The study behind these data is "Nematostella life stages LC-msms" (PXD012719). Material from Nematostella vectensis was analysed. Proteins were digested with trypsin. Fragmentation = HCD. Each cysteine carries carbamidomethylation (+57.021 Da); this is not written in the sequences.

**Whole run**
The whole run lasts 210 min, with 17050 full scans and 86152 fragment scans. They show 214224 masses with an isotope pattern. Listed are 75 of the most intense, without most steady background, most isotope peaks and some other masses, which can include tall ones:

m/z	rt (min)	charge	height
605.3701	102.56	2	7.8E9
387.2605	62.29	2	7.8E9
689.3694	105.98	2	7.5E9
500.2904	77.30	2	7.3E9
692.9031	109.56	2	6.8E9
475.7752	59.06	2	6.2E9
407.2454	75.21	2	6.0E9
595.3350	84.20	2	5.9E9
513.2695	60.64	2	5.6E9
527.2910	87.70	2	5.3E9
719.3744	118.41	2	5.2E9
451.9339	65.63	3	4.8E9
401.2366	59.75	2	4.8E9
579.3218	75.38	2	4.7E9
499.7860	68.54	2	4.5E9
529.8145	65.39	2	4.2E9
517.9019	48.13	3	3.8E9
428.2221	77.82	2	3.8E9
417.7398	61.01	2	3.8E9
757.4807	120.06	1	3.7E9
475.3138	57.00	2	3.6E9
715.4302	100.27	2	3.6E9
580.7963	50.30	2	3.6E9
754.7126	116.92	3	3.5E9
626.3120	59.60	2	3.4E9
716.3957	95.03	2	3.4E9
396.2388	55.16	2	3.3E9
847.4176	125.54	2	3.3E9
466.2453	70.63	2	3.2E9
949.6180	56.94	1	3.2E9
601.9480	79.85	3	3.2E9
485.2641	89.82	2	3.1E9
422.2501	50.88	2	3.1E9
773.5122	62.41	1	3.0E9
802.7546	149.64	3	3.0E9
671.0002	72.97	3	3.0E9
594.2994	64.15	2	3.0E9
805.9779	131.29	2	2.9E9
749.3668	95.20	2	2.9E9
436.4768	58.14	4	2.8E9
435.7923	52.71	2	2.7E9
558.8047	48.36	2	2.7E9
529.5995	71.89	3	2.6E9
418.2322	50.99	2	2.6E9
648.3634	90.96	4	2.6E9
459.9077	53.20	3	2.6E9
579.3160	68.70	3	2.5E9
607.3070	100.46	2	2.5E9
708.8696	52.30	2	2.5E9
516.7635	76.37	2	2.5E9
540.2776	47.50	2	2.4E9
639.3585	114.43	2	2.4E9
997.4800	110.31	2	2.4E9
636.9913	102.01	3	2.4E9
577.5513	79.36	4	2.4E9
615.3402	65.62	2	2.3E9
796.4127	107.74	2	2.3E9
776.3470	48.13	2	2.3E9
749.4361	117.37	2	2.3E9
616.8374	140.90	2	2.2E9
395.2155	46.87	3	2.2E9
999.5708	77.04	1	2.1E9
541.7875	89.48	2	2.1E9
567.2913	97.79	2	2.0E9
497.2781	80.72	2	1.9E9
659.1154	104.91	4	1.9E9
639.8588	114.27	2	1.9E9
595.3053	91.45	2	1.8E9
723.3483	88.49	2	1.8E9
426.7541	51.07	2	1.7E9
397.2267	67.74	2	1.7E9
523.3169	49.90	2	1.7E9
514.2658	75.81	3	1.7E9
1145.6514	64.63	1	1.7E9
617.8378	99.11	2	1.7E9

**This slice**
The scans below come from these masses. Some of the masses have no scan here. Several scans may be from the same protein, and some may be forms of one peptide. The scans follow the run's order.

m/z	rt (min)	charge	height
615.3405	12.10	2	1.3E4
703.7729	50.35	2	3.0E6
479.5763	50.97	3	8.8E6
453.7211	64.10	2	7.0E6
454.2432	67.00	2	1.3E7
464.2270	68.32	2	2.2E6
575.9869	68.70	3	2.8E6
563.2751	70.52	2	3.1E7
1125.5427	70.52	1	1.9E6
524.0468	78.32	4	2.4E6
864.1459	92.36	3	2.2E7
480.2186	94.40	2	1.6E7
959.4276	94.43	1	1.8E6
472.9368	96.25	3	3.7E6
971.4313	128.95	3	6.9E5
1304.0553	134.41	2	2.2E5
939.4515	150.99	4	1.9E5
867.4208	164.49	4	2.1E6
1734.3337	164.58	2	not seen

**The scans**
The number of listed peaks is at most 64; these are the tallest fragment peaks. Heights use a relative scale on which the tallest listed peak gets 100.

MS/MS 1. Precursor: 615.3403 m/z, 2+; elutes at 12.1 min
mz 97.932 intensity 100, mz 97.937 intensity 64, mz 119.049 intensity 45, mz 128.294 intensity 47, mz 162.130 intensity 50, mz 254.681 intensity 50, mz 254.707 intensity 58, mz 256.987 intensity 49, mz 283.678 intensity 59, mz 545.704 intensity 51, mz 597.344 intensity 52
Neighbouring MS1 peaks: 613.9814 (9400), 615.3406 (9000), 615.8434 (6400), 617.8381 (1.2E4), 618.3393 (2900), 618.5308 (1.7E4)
ID: not identified

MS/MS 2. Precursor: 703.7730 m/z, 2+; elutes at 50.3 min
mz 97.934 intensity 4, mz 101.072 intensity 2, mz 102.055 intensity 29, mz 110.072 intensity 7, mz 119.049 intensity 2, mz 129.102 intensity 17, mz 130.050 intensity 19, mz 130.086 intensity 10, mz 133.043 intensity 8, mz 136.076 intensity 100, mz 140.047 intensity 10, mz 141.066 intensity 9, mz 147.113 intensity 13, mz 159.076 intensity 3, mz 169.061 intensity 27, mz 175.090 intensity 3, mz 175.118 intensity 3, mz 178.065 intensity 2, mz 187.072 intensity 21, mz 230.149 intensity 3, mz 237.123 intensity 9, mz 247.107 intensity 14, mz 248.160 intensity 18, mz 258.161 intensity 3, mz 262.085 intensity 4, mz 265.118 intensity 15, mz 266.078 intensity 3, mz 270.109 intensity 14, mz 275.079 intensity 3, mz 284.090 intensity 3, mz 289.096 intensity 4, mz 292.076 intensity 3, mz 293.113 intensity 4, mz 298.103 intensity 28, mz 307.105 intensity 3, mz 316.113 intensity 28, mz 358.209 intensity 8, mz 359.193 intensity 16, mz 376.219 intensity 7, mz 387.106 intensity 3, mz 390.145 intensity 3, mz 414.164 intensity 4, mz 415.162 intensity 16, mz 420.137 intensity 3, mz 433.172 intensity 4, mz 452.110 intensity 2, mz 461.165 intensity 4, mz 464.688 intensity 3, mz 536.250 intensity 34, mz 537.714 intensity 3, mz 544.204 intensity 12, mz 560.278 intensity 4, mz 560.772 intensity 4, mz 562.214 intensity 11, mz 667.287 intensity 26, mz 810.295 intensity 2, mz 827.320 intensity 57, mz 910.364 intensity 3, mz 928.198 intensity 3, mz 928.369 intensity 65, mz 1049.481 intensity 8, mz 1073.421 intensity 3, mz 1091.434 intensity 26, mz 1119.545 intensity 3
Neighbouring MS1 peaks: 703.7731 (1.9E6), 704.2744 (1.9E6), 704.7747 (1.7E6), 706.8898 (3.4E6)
ID: EGEYTCMCQTK - secure, 99%
Protein: Kazal-like domain-containing protein (NEMVEDRAFT_v1g205537, A7S1Y8)
Assignments: 147.113 [y1 +K]; 248.160 [y2 +T]; 376.219 [y3 +Q]; 536.250 [y4 +C]; 667.287 [y5 +M]; 827.320 [y6 +C]; 414.164 [y6++]; 928.369 [y7 +T]; 464.688 [y7++]; 1091.434 [y8 +Y]; 187.072 [b2 +EG]; 316.113 [b3 +E]; 129.102 [y1-H2O]; 130.086 [y1-NH3]; 230.149 [y2-H2O]; 358.209 [y3-H2O]; 359.193 [y3-NH3]; 810.295 [y6-NH3]; 910.364 [y7-H2O]; 1073.421 [y8-H2O]; 169.061 [b2-H2O]; 298.103 [b3-H2O]; 461.165 [b4-H2O]; 562.214 [b5-H2O]; 102.055 [a1]; 159.076 [a2]; 237.123 [int. YT-CO]; 247.107 [int. YT-H2O]; 262.085 [int. TC]; 265.118 [int. YT]; 289.096 [int. CQ]; 292.076 [int. CM]; 293.113 [int. EY]; 390.145 [int. CQT]; 420.137 [int. MCQ]; 452.110 [int. CMC]; 101.072 [imm Q]; 133.043 [imm C(cam)]; 136.076 [imm Y]

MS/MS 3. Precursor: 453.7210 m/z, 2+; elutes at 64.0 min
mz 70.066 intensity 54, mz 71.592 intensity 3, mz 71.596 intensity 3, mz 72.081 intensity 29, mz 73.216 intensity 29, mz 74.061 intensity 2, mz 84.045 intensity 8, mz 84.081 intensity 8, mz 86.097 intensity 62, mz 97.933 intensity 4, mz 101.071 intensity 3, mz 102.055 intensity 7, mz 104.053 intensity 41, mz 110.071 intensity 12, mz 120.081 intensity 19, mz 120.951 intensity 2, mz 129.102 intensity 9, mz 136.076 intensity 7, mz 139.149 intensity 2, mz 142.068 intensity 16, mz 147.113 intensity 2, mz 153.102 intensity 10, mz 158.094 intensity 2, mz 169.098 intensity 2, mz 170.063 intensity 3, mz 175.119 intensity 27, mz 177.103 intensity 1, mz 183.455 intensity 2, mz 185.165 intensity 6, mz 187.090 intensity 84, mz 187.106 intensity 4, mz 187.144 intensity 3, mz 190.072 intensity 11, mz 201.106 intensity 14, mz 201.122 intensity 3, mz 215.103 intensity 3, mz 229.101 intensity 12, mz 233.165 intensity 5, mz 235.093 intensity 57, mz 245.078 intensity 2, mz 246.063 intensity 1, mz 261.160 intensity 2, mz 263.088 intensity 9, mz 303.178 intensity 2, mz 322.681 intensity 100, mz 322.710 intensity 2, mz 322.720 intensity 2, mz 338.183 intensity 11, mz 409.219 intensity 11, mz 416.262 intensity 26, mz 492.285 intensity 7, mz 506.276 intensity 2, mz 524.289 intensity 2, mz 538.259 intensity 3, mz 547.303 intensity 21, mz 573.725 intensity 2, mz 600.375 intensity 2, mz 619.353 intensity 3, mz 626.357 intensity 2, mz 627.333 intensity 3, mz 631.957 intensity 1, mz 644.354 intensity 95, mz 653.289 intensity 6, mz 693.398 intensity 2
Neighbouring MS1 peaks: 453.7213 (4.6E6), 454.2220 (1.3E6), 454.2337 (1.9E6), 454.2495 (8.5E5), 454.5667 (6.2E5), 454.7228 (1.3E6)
ID: MMPMLQR - secure, 98%
Protein: NIPSNAP domain-containing protein (NEMVEDRAFT_v1g186249, A7S6D8)
Assignments: 175.119 [y1 +R]; 303.178 [y2 +Q]; 416.262 [y3 +L]; 547.303 [y4 +M]; 644.354 [y5 +P]; 322.681 [y5++]; 263.088 [b2 +MM]; 158.094 [y1-NH3]; 627.333 [y5-NH3]; 245.078 [b2-H2O]; 235.093 [a2]; 201.106 [int. MP-CO]; 229.101 [int. MP]; 70.066 [imm P]; 84.045 [imm Q-NH3]; 86.097 [imm L/I]; 101.071 [imm Q]; 104.053 [imm M]

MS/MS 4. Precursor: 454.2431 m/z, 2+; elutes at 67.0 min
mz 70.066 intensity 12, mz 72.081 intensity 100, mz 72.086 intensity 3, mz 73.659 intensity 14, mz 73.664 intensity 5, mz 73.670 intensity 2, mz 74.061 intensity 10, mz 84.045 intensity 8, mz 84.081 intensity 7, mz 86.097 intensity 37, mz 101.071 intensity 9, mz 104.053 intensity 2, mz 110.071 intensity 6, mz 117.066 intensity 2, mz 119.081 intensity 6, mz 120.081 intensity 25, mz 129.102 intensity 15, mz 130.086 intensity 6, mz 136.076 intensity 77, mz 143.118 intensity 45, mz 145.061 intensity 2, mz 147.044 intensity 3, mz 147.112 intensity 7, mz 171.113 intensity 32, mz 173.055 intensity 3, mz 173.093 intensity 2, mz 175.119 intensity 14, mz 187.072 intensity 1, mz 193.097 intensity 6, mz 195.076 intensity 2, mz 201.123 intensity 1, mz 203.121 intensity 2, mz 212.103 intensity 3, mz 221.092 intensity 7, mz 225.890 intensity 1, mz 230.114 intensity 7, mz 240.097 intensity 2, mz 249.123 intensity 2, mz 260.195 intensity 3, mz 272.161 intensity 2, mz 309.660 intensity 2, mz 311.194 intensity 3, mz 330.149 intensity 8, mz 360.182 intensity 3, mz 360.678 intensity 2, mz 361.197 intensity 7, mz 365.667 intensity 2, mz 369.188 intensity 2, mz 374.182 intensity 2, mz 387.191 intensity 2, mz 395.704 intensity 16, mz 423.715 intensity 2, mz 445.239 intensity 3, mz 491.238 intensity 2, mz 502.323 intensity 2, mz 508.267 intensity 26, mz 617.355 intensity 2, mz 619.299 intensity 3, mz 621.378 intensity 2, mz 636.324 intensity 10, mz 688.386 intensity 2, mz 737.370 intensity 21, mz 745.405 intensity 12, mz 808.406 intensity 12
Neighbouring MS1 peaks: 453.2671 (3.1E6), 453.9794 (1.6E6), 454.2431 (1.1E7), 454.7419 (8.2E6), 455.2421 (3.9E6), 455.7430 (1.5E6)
ID: VATQFWR - secure, 99%
Protein: Protein disulfide-isomerase (NEMVEDRAFT_v1g193399, A7STM8)
Assignments: 175.119 [y1 +R]; 361.197 [y2 +W]; 508.267 [y3 +F]; 636.324 [y4 +Q]; 737.370 [y5 +T]; 369.188 [y5++]; 808.406 [y6 +A]; 171.113 [b2 +VA]; 272.161 [b3 +T]; 491.238 [y3-NH3]; 619.299 [y4-NH3]; 360.182 [y5-H2O++]; 360.678 [y5-NH3++]; 395.704 [y6-H2O++]; 143.118 [a2]; 445.239 [p-H2O++]; 173.093 [int. AT]; 212.103 [int. TQ-H2O]; 230.114 [int. TQ]; 72.081 [imm V]; 74.061 [imm T]; 84.045 [imm Q-NH3]; 101.071 [imm Q]; 120.081 [imm F]

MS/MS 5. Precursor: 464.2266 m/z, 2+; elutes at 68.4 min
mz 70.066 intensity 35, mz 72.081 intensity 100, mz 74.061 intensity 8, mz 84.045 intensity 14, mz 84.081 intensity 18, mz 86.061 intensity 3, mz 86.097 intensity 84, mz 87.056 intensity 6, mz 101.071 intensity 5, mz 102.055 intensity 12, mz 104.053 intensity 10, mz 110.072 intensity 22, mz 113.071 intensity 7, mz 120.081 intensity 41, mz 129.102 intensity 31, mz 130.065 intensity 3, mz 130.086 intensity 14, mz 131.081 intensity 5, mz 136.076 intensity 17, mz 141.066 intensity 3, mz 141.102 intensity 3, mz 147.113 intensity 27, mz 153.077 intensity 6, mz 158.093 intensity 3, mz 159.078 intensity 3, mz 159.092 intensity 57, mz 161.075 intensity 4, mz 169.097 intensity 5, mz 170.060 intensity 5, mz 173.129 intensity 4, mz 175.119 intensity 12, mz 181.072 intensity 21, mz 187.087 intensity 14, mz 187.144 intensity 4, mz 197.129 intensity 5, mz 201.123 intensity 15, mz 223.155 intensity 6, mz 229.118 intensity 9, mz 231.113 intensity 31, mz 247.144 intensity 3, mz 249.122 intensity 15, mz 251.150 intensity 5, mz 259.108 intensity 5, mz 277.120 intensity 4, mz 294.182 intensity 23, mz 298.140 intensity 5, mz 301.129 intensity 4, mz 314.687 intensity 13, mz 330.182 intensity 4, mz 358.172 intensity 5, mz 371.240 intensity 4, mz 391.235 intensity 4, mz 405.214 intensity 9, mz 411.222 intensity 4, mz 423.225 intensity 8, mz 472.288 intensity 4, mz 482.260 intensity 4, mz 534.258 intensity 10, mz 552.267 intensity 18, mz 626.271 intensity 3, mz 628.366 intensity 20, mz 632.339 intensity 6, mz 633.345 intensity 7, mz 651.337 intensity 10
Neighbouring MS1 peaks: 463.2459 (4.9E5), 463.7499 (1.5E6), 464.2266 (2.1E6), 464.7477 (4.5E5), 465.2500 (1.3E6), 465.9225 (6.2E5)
ID: EFVEEFK - secure, 99%
Protein: Protein disulfide-isomerase (NEMVEDRAFT_v1g193399, A7STM8)
Assignments: 147.113 [y1 +K]; 294.182 [y2 +F]; 423.225 [y3 +E]; 552.267 [y4 +E]; 651.337 [y5 +V]; 277.120 [b2 +EF]; 129.102 [y1-H2O]; 130.086 [y1-NH3]; 405.214 [y3-H2O]; 534.258 [y4-H2O]; 259.108 [b2-H2O]; 102.055 [a1]; 249.122 [a2]; 72.081 [imm V]; 84.045 [imm E-H2O]; 84.081 [imm K-NH3]; 120.081 [imm F]

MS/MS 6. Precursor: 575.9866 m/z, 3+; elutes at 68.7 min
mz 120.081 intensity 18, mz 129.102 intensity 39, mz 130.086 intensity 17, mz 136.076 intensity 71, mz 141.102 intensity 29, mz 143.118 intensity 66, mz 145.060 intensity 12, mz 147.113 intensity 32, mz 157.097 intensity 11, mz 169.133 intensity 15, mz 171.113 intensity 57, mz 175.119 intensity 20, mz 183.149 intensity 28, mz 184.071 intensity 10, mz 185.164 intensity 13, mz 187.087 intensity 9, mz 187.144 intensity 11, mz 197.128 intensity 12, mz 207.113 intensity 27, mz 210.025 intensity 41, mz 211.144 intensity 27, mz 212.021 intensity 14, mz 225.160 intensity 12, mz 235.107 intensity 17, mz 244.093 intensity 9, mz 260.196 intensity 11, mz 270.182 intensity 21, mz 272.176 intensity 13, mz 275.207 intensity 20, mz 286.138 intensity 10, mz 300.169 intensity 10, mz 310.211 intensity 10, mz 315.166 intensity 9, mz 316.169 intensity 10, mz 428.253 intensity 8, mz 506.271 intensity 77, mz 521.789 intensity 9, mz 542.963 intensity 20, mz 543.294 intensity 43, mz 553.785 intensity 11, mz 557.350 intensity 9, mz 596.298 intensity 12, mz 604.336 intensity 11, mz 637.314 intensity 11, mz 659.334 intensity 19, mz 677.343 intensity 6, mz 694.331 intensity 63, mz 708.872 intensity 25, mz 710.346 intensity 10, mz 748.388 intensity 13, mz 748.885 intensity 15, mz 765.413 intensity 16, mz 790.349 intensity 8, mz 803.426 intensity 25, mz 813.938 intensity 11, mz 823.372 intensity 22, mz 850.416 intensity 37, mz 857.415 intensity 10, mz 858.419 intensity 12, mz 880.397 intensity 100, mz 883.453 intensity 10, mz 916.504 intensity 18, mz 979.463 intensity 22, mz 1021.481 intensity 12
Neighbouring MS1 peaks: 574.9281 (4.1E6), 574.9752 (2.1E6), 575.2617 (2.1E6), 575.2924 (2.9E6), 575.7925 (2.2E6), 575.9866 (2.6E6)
ID: VPLVGLYTSYDKDKK - secure, 99%
Protein: Protein disulfide-isomerase (NEMVEDRAFT_v1g193399, A7STM8)
Assignments: 147.113 [y1 +K]; 275.207 [y2 +K]; 883.453 [y7]; 659.334 [y11++]; 708.872 [y12++ +V]; 765.413 [y13++ +L]; 813.938 [y14++ +P]; 542.963 [y14+++]; 197.128 [b2 +VP]; 310.211 [b3 +L]; 129.102 [y1-H2O]; 130.086 [y1-NH3]; 169.133 [a2]; 136.076 [imm Y]

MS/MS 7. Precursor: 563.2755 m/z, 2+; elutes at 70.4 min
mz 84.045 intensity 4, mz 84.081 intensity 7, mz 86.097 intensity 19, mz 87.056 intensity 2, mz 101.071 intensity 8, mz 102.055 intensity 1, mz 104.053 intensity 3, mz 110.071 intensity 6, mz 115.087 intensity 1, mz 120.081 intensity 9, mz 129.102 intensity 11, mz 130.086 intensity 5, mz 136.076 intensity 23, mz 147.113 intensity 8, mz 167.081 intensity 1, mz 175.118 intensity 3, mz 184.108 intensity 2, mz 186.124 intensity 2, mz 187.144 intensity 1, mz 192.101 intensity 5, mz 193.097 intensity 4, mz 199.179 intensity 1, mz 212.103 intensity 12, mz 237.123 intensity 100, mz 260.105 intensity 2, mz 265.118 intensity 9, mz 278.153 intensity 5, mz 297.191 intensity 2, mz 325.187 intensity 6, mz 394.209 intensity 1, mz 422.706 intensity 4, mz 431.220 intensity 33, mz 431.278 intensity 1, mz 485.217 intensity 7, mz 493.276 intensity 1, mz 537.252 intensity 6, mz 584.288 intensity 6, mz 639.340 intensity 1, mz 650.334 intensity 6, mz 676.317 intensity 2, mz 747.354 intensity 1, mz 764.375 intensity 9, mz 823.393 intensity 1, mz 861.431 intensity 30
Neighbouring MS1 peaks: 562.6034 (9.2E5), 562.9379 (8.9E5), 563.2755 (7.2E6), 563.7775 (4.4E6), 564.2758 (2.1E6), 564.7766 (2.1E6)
ID: TYPNICVMK - secure, 99%
Protein: Kazal-like domain-containing protein (NEMVEDRAFT_v1g205537, A7S1Y8)
Assignments: 147.113 [y1 +K]; 278.153 [y2 +M]; 537.252 [y4 +CV]; 650.334 [y5 +I]; 764.375 [y6 +N]; 861.431 [y7 +P]; 431.220 [y7++]; 265.118 [b2 +TY]; 129.102 [y1-H2O]; 130.086 [y1-NH3]; 747.354 [y6-NH3]; 422.706 [y7-NH3++]; 237.123 [a2]; 184.108 [int. PN-CO]; 212.103 [int. PN]; 260.105 [int. CV]; 325.187 [int. PNI]; 485.217 [int. PNIC]; 584.288 [int. PNICV]; 84.081 [imm K-NH3]; 86.097 [imm L/I]; 87.056 [imm N]; 104.053 [imm M]; 136.076 [imm Y]

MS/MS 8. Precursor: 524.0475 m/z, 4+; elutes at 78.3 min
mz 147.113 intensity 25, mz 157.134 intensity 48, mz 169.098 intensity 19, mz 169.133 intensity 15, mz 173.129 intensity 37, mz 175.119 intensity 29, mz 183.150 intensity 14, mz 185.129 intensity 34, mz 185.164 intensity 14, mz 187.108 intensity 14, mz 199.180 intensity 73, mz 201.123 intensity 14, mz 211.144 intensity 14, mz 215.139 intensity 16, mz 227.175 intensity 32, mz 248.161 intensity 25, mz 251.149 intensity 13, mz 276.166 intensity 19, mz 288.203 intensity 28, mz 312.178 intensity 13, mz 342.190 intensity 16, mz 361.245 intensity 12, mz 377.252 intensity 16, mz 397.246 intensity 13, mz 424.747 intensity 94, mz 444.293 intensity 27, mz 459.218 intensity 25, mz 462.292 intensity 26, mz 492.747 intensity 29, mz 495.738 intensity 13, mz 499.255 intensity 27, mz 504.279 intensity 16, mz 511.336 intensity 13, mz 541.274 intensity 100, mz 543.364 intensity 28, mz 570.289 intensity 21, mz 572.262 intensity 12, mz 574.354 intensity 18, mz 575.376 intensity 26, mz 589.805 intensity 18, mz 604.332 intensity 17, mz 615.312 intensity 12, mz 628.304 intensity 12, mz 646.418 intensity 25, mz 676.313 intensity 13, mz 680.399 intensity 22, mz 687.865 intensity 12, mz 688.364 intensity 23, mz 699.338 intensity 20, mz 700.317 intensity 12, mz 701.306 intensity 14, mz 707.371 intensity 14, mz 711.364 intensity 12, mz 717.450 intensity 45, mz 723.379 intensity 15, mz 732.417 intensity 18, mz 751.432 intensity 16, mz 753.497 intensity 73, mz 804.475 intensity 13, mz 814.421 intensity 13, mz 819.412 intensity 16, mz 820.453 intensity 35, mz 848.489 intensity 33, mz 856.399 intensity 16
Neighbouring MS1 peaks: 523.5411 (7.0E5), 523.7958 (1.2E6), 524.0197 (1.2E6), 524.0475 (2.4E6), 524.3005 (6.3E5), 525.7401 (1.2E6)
ID: KQSDPNWKPPPVAALTLTK selected as M+2 - secure, 99%
Protein: Protein disulfide-isomerase (NEMVEDRAFT_v1g193399, A7STM8)
Assignments: 147.113 [y1 +K]; 248.161 [y2 +T]; 361.245 [y3 +L]; 462.292 [y4 +T]; 575.376 [y5 +L]; 646.418 [y6 +A]; 717.450 [y7 +A]; 459.218 [b4]; 856.399 [b7 +PNW]; 492.747 [b8++ +K]; 541.274 [b9++ +P]; 589.805 [b10++ +P]; 687.865 [b12++ +PV]; 723.379 [b13++ +A]; 688.364 [b12++ M+1]

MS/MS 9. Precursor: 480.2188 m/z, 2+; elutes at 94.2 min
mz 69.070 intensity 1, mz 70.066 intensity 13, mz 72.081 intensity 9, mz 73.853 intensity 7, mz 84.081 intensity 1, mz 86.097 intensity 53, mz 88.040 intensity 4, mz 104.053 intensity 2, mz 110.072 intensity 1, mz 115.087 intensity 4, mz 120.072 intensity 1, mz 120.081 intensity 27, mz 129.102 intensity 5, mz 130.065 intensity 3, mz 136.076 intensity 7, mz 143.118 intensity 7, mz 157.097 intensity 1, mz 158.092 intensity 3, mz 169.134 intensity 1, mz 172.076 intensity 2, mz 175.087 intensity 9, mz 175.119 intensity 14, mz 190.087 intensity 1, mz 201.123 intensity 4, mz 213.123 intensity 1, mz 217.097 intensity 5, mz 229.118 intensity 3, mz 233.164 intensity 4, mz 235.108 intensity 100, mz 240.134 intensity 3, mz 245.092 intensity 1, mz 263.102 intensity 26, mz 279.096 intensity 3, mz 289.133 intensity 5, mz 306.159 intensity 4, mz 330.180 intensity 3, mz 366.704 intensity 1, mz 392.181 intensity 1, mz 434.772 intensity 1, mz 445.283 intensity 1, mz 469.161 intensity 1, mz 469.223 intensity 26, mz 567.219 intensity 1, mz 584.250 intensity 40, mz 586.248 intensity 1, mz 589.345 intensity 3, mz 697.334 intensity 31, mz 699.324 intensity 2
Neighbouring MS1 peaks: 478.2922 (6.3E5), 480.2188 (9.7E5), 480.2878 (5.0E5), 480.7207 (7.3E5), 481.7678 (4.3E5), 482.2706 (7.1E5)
ID: DFIDYMR - secure, 99%
Protein: NIPSNAP domain-containing protein (NEMVEDRAFT_v1g186249, A7S6D8)
Assignments: 175.119 [y1 +R]; 306.159 [y2 +M]; 469.223 [y3 +Y]; 584.250 [y4 +D]; 697.334 [y5 +I]; 263.102 [b2 +DF]; 158.092 [y1-NH3]; 289.133 [y2-NH3]; 567.219 [y4-NH3]; 245.092 [b2-H2O]; 88.040 [a1]; 235.108 [a2]; 201.123 [int. ID-CO]; 229.118 [int. ID]; 279.096 [int. DY]; 392.181 [int. IDY]; 86.097 [imm L/I]; 104.053 [imm M]; 120.081 [imm F]; 136.076 [imm Y]

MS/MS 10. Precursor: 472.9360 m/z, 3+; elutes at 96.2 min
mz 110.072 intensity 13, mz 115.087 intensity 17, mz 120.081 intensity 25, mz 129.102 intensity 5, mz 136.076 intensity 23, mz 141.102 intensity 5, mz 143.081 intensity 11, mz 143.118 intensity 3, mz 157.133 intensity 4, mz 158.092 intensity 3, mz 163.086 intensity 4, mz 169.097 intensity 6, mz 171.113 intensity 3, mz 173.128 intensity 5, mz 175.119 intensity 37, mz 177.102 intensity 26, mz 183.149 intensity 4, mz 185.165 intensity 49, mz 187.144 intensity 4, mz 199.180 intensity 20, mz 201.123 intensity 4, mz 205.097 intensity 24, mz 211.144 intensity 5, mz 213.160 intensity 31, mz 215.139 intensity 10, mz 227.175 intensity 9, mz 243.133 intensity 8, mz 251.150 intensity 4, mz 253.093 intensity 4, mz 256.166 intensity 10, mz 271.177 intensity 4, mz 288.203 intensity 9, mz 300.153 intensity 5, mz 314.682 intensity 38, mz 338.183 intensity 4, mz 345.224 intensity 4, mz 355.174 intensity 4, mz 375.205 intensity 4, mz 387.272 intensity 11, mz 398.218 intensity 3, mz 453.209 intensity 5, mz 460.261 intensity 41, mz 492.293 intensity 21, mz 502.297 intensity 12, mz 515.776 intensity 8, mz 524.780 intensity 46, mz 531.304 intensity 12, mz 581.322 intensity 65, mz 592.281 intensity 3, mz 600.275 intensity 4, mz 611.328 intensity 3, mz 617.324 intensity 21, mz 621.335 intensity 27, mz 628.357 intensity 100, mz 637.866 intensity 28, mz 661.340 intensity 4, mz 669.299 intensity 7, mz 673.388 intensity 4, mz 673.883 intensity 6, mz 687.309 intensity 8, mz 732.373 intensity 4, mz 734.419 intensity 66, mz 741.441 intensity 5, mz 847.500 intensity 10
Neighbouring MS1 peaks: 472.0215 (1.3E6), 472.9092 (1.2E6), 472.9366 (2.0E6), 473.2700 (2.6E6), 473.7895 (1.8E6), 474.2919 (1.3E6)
ID: AAILEGLAAEFRR - secure, 99%
Protein: Uncharacterized protein (NEMVEDRAFT_v1g233305, A7SK16)
Assignments: 175.119 [y1 +R]; 375.205 [y6++]; 460.261 [y8++ +GL]; 524.780 [y9++ +E]; 581.322 [y10++ +L]; 637.866 [y11++ +I]; 673.388 [y12++ +A]; 143.081 [b2 +AA]; 256.166 [b3 +I]; 158.092 [y1-NH3]; 661.340 [y5-NH3]; 732.373 [y6-NH3]; 515.776 [y9-H2O++]; 115.087 [a2]; 300.153 [int. LEG]; 120.081 [imm F]
Further peaks fit a co-eluting peptide: VLLEFGLR [z=2] - 213.160 [b2]; 288.203 [y2]; 345.224 [y3]; 492.293 [y4]; 621.335 [y5]; 734.419 [y6]; 847.500 [y7]

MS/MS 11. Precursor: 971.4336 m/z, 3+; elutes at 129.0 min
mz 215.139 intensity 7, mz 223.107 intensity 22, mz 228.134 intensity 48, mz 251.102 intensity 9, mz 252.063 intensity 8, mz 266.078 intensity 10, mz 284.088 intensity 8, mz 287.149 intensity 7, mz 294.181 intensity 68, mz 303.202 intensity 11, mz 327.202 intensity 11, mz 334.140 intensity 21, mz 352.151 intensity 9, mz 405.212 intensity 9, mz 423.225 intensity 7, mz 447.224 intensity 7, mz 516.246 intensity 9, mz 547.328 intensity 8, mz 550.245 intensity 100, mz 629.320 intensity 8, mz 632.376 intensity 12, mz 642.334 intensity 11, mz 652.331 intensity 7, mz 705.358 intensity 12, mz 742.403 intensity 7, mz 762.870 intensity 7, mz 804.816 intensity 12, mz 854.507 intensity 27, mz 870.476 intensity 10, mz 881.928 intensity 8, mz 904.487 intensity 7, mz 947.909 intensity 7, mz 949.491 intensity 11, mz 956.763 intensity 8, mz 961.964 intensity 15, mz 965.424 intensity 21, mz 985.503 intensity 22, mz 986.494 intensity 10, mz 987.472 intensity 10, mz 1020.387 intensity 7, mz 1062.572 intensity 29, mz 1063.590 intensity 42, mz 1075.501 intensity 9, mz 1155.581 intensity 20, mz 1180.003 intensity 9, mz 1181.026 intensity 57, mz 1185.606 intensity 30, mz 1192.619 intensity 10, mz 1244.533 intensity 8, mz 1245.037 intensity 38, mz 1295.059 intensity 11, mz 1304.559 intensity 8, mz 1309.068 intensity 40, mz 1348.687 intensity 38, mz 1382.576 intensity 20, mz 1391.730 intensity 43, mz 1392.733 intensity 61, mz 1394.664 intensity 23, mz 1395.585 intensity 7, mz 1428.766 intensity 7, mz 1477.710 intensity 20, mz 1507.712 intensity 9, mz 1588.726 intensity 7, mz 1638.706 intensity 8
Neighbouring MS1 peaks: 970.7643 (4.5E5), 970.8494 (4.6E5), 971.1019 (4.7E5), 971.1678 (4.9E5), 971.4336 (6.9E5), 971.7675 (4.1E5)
ID: FRMDPDEEEFSEDSLREFVEEFK selected as M+2 - probable, 90%
Protein: Protein disulfide-isomerase (NEMVEDRAFT_v1g193399, A7STM8)
Assignments: 294.181 [y2 +FK]; 423.225 [y3 +E]; 642.334 [y10++]; 1181.026 [y19++]; 550.245 [b4]; 1180.003 [b19++]; 1244.533 [b20++ +E]; 1309.068 [b21++ +E]; 1382.576 [b22++ +F]; 405.212 [y3-H2O]; 1295.059 [y21-H2O++]; 287.149 [b2-NH3]; 1245.037 [b20++ M+1]

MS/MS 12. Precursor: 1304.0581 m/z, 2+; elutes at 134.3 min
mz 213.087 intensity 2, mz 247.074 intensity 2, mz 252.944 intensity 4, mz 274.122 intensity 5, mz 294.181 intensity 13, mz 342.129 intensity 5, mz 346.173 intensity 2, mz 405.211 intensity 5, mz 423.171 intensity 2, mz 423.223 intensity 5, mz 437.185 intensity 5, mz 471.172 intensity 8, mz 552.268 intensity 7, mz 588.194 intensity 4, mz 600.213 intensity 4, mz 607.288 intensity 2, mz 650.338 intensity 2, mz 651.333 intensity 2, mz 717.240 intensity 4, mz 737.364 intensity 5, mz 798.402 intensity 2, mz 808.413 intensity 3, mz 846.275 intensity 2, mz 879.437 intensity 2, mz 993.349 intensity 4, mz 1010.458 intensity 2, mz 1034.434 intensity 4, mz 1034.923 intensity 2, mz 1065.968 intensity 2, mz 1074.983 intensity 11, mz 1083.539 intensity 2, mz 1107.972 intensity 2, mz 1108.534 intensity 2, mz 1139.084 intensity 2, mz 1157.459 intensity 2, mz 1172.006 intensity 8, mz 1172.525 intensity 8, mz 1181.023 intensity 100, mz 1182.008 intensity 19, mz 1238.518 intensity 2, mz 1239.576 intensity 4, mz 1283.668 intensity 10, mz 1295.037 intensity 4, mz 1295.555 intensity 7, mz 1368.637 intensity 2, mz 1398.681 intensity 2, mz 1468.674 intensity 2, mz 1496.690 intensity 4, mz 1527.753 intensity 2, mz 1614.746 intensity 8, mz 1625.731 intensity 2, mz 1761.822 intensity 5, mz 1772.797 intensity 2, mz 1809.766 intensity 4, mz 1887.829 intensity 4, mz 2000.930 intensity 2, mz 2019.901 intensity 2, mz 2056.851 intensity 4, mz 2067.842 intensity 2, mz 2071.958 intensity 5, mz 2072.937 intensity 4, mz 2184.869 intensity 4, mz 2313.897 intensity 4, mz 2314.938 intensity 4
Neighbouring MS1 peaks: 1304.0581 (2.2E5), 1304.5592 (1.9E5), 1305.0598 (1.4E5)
Compared with scan 5, this peptide measures about 1679.66 Da heavier. Shared peaks include that scan's y2, y3, y4 and y5.
ID: MDPDEEEFSEDSLREFVEEFK - secure, 99%
Protein: Protein disulfide-isomerase (NEMVEDRAFT_v1g193399, A7STM8)
Assignments: 294.181 [y2 +FK]; 423.223 [y3 +E]; 552.268 [y4 +E]; 651.333 [y5 +V]; 798.402 [y6 +F]; 1083.539 [y8 +RE]; 1283.668 [y10 +SL]; 1398.681 [y11 +D]; 1527.753 [y12 +E]; 1614.746 [y13 +S]; 1761.822 [y14 +F]; 2019.901 [y16 +EE]; 1010.458 [y16++]; 1074.983 [y17++ +E]; 1181.023 [y19++ +PD]; 1238.518 [y20++ +D]; 247.074 [b2 +MD]; 588.194 [b5 +PDE]; 717.240 [b6 +E]; 846.275 [b7 +E]; 993.349 [b8 +F]; 2184.869 [b18]; 2313.897 [b19 +E]; 1157.459 [b19++]; 405.211 [y3-H2O]; 1065.968 [y17-H2O++]; 1172.006 [y19-H2O++]; 1172.525 [y19-NH3++]; 1295.037 [p-H2O++]; 1295.555 [p-NH3++]; 213.087 [int. DP]; 342.129 [int. PDE]; 471.172 [int. PDEE]; 600.213 [int. PDEEE]

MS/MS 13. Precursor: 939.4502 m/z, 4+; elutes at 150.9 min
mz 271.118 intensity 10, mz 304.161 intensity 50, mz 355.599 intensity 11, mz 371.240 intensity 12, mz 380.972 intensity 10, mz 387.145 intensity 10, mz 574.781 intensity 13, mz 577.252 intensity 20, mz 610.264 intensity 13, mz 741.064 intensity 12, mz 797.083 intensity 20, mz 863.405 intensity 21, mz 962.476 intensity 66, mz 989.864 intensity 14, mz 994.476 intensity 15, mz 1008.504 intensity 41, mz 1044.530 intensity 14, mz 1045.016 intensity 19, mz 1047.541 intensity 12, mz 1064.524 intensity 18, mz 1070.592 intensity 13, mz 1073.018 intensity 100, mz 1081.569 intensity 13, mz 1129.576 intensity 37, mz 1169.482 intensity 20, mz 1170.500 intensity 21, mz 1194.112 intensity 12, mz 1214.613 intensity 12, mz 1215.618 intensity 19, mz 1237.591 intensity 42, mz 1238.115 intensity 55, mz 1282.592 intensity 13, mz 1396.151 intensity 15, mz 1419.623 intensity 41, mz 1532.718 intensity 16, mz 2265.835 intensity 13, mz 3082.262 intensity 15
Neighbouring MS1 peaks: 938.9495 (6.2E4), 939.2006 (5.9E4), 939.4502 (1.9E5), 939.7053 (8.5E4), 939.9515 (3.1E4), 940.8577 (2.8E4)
ID: CKYSAPVGVWMSEIGTLNQVIHLWQYDSADER selected as M+2 - probable, 90%
Protein: NIPSNAP domain-containing protein (NEMVEDRAFT_v1g186249, A7S6D8)
Assignments: 304.161 [y2 +ER]; 577.252 [y5 +SAD]; 1169.482 [y9]; 1419.623 [y11 +HL]; 1532.718 [y12 +I]; 1073.018 [y18++]; 1129.576 [y19++ +I]; 1237.591 [y21++ +SE]; 1396.151 [y23++ +WM]; 610.264 [b5]; 863.405 [b8 +PVG]; 962.476 [b9 +V]; 574.781 [b10++ +W]; 271.118 [b2-H2O]

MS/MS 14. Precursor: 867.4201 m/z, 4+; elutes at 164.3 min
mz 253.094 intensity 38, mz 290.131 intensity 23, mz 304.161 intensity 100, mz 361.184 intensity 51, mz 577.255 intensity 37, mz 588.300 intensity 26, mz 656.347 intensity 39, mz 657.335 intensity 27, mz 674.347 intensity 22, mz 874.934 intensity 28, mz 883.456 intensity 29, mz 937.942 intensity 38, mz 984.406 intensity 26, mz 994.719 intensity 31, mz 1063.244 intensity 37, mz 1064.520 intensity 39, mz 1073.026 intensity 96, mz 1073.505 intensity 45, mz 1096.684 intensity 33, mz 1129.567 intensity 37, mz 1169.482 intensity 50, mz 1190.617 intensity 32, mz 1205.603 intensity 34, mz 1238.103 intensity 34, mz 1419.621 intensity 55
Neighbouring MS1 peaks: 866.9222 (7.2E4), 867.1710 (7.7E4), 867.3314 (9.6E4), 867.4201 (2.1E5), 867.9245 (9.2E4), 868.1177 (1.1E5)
ID: YSAPVGVWMSEIGTLNQVIHLWQYDSADER selected as M+2 - outside chance, 30%; else YSAPVGVWMSEIGTLN[+0.9840]QVIHLWQYDSADER selected as M+1 - outside chance, 20%; else YSAPVGVWMSEIGTLNQ[+0.9840]VIHLWQYDSADER selected as M+1 - outside chance, 5%; else anything else - uncertain, 45%
Protein: NIPSNAP domain-containing protein (NEMVEDRAFT_v1g186249, A7S6D8), if the peptide is right
Assignments for the first candidate: 304.161 [y2 +ER]; 577.255 [y5 +SAD]; 1169.482 [y9]; 1419.621 [y11 +HL]; 1073.026 [y18++]; 1129.567 [y19++ +I]; 674.347 [b7]; 1064.520 [y18-NH3++]; 656.347 [b7-H2O]

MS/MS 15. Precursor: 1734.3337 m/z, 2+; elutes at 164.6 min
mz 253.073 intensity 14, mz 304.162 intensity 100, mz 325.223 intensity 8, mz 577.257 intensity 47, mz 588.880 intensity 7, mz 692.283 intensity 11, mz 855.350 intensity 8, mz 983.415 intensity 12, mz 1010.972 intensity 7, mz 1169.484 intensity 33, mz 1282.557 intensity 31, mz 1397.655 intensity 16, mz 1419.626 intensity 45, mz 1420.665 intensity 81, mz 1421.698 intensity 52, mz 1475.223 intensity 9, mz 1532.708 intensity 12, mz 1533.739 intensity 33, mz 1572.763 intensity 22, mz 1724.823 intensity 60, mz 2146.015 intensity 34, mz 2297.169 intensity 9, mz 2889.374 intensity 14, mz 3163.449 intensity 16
ID: YSAPVGVWMSEIGTLN[+0.9840]QVIHLWQYDSADER selected as M+2 - favoured, 70%; else YSAPVGVWMSEIGTLNQ[+0.9840]VIHLWQYDSADER selected as M+2 - outside chance, 20%
Protein: NIPSNAP domain-containing protein (NEMVEDRAFT_v1g186249, A7S6D8)
Assignments for the first candidate: 304.162 [y2 +ER]; 577.257 [y5 +SAD]; 692.283 [y6 +D]; 855.350 [y7 +Y]; 983.415 [y8 +Q]; 1169.484 [y9 +W]; 1282.557 [y10 +L]; 1419.626 [y11 +H]; 1532.708 [y12 +I]; 2146.015 [y18]; 1572.763 [y27++]; 2297.169 [b21]; 2889.374 [b25]; 1724.823 [p-NH3++]

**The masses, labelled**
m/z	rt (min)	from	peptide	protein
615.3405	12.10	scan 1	unknown	-
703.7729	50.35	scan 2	EGEYTCMCQTK	Kazal-like domain-containing protein (A7S1Y8)
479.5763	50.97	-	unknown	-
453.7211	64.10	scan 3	MMPMLQR	NIPSNAP domain-containing protein (A7S6D8)
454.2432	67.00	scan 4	VATQFWR	Protein disulfide-isomerase (A7STM8)
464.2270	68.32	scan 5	EFVEEFK	Protein disulfide-isomerase (A7STM8)
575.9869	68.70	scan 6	VPLVGLYTSYDKDKK	Protein disulfide-isomerase (A7STM8)
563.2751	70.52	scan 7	TYPNICVMK	Kazal-like domain-containing protein (A7S1Y8)
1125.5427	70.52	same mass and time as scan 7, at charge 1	TYPNICVMK	Kazal-like domain-containing protein (A7S1Y8)
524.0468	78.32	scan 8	KQSDPNWKPPPVAALTLTK selected as M+2	Protein disulfide-isomerase (A7STM8)
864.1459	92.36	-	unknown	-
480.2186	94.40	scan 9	DFIDYMR	NIPSNAP domain-containing protein (A7S6D8)
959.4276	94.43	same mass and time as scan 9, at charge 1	DFIDYMR	NIPSNAP domain-containing protein (A7S6D8)
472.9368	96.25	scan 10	AAILEGLAAEFRR	Uncharacterized protein (A7SK16)
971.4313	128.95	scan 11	FRMDPDEEEFSEDSLREFVEEFK selected as M+2	Protein disulfide-isomerase (A7STM8)
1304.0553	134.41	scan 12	MDPDEEEFSEDSLREFVEEFK	Protein disulfide-isomerase (A7STM8)
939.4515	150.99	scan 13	CKYSAPVGVWMSEIGTLNQVIHLWQYDSADER selected as M+2	NIPSNAP domain-containing protein (A7S6D8)
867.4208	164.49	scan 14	YSAPVGVWMSEIGTLNQVIHLWQYDSADER selected as M+2 (only a guess)	NIPSNAP domain-containing protein (A7S6D8), if the peptide is right
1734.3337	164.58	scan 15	YSAPVGVWMSEIGTLN[+0.9840]QVIHLWQYDSADER selected as M+2 (uncertain)	NIPSNAP domain-containing protein (A7S6D8)

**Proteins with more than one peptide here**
- Scans 2 and 7: 2 peptides of Kazal-like domain-containing protein (NEMVEDRAFT_v1g205537, A7S1Y8). These scans cover residues 482-492 and 506-514 of its 541 residues.
- Scans 3, 9, 13 and 15: 4 peptides of NIPSNAP domain-containing protein (NEMVEDRAFT_v1g186249, A7S6D8). These scans cover residues 44-50, 112-118 and 169-200 of its 241 residues. Scan 14 may belong here too.
- Scans 4, 5, 6, 8, 11 and 12: 6 peptides of Protein disulfide-isomerase (NEMVEDRAFT_v1g193399, A7STM8). These scans cover residues 165-183, 392-406, 427-433 and 484-506 of its 646 residues.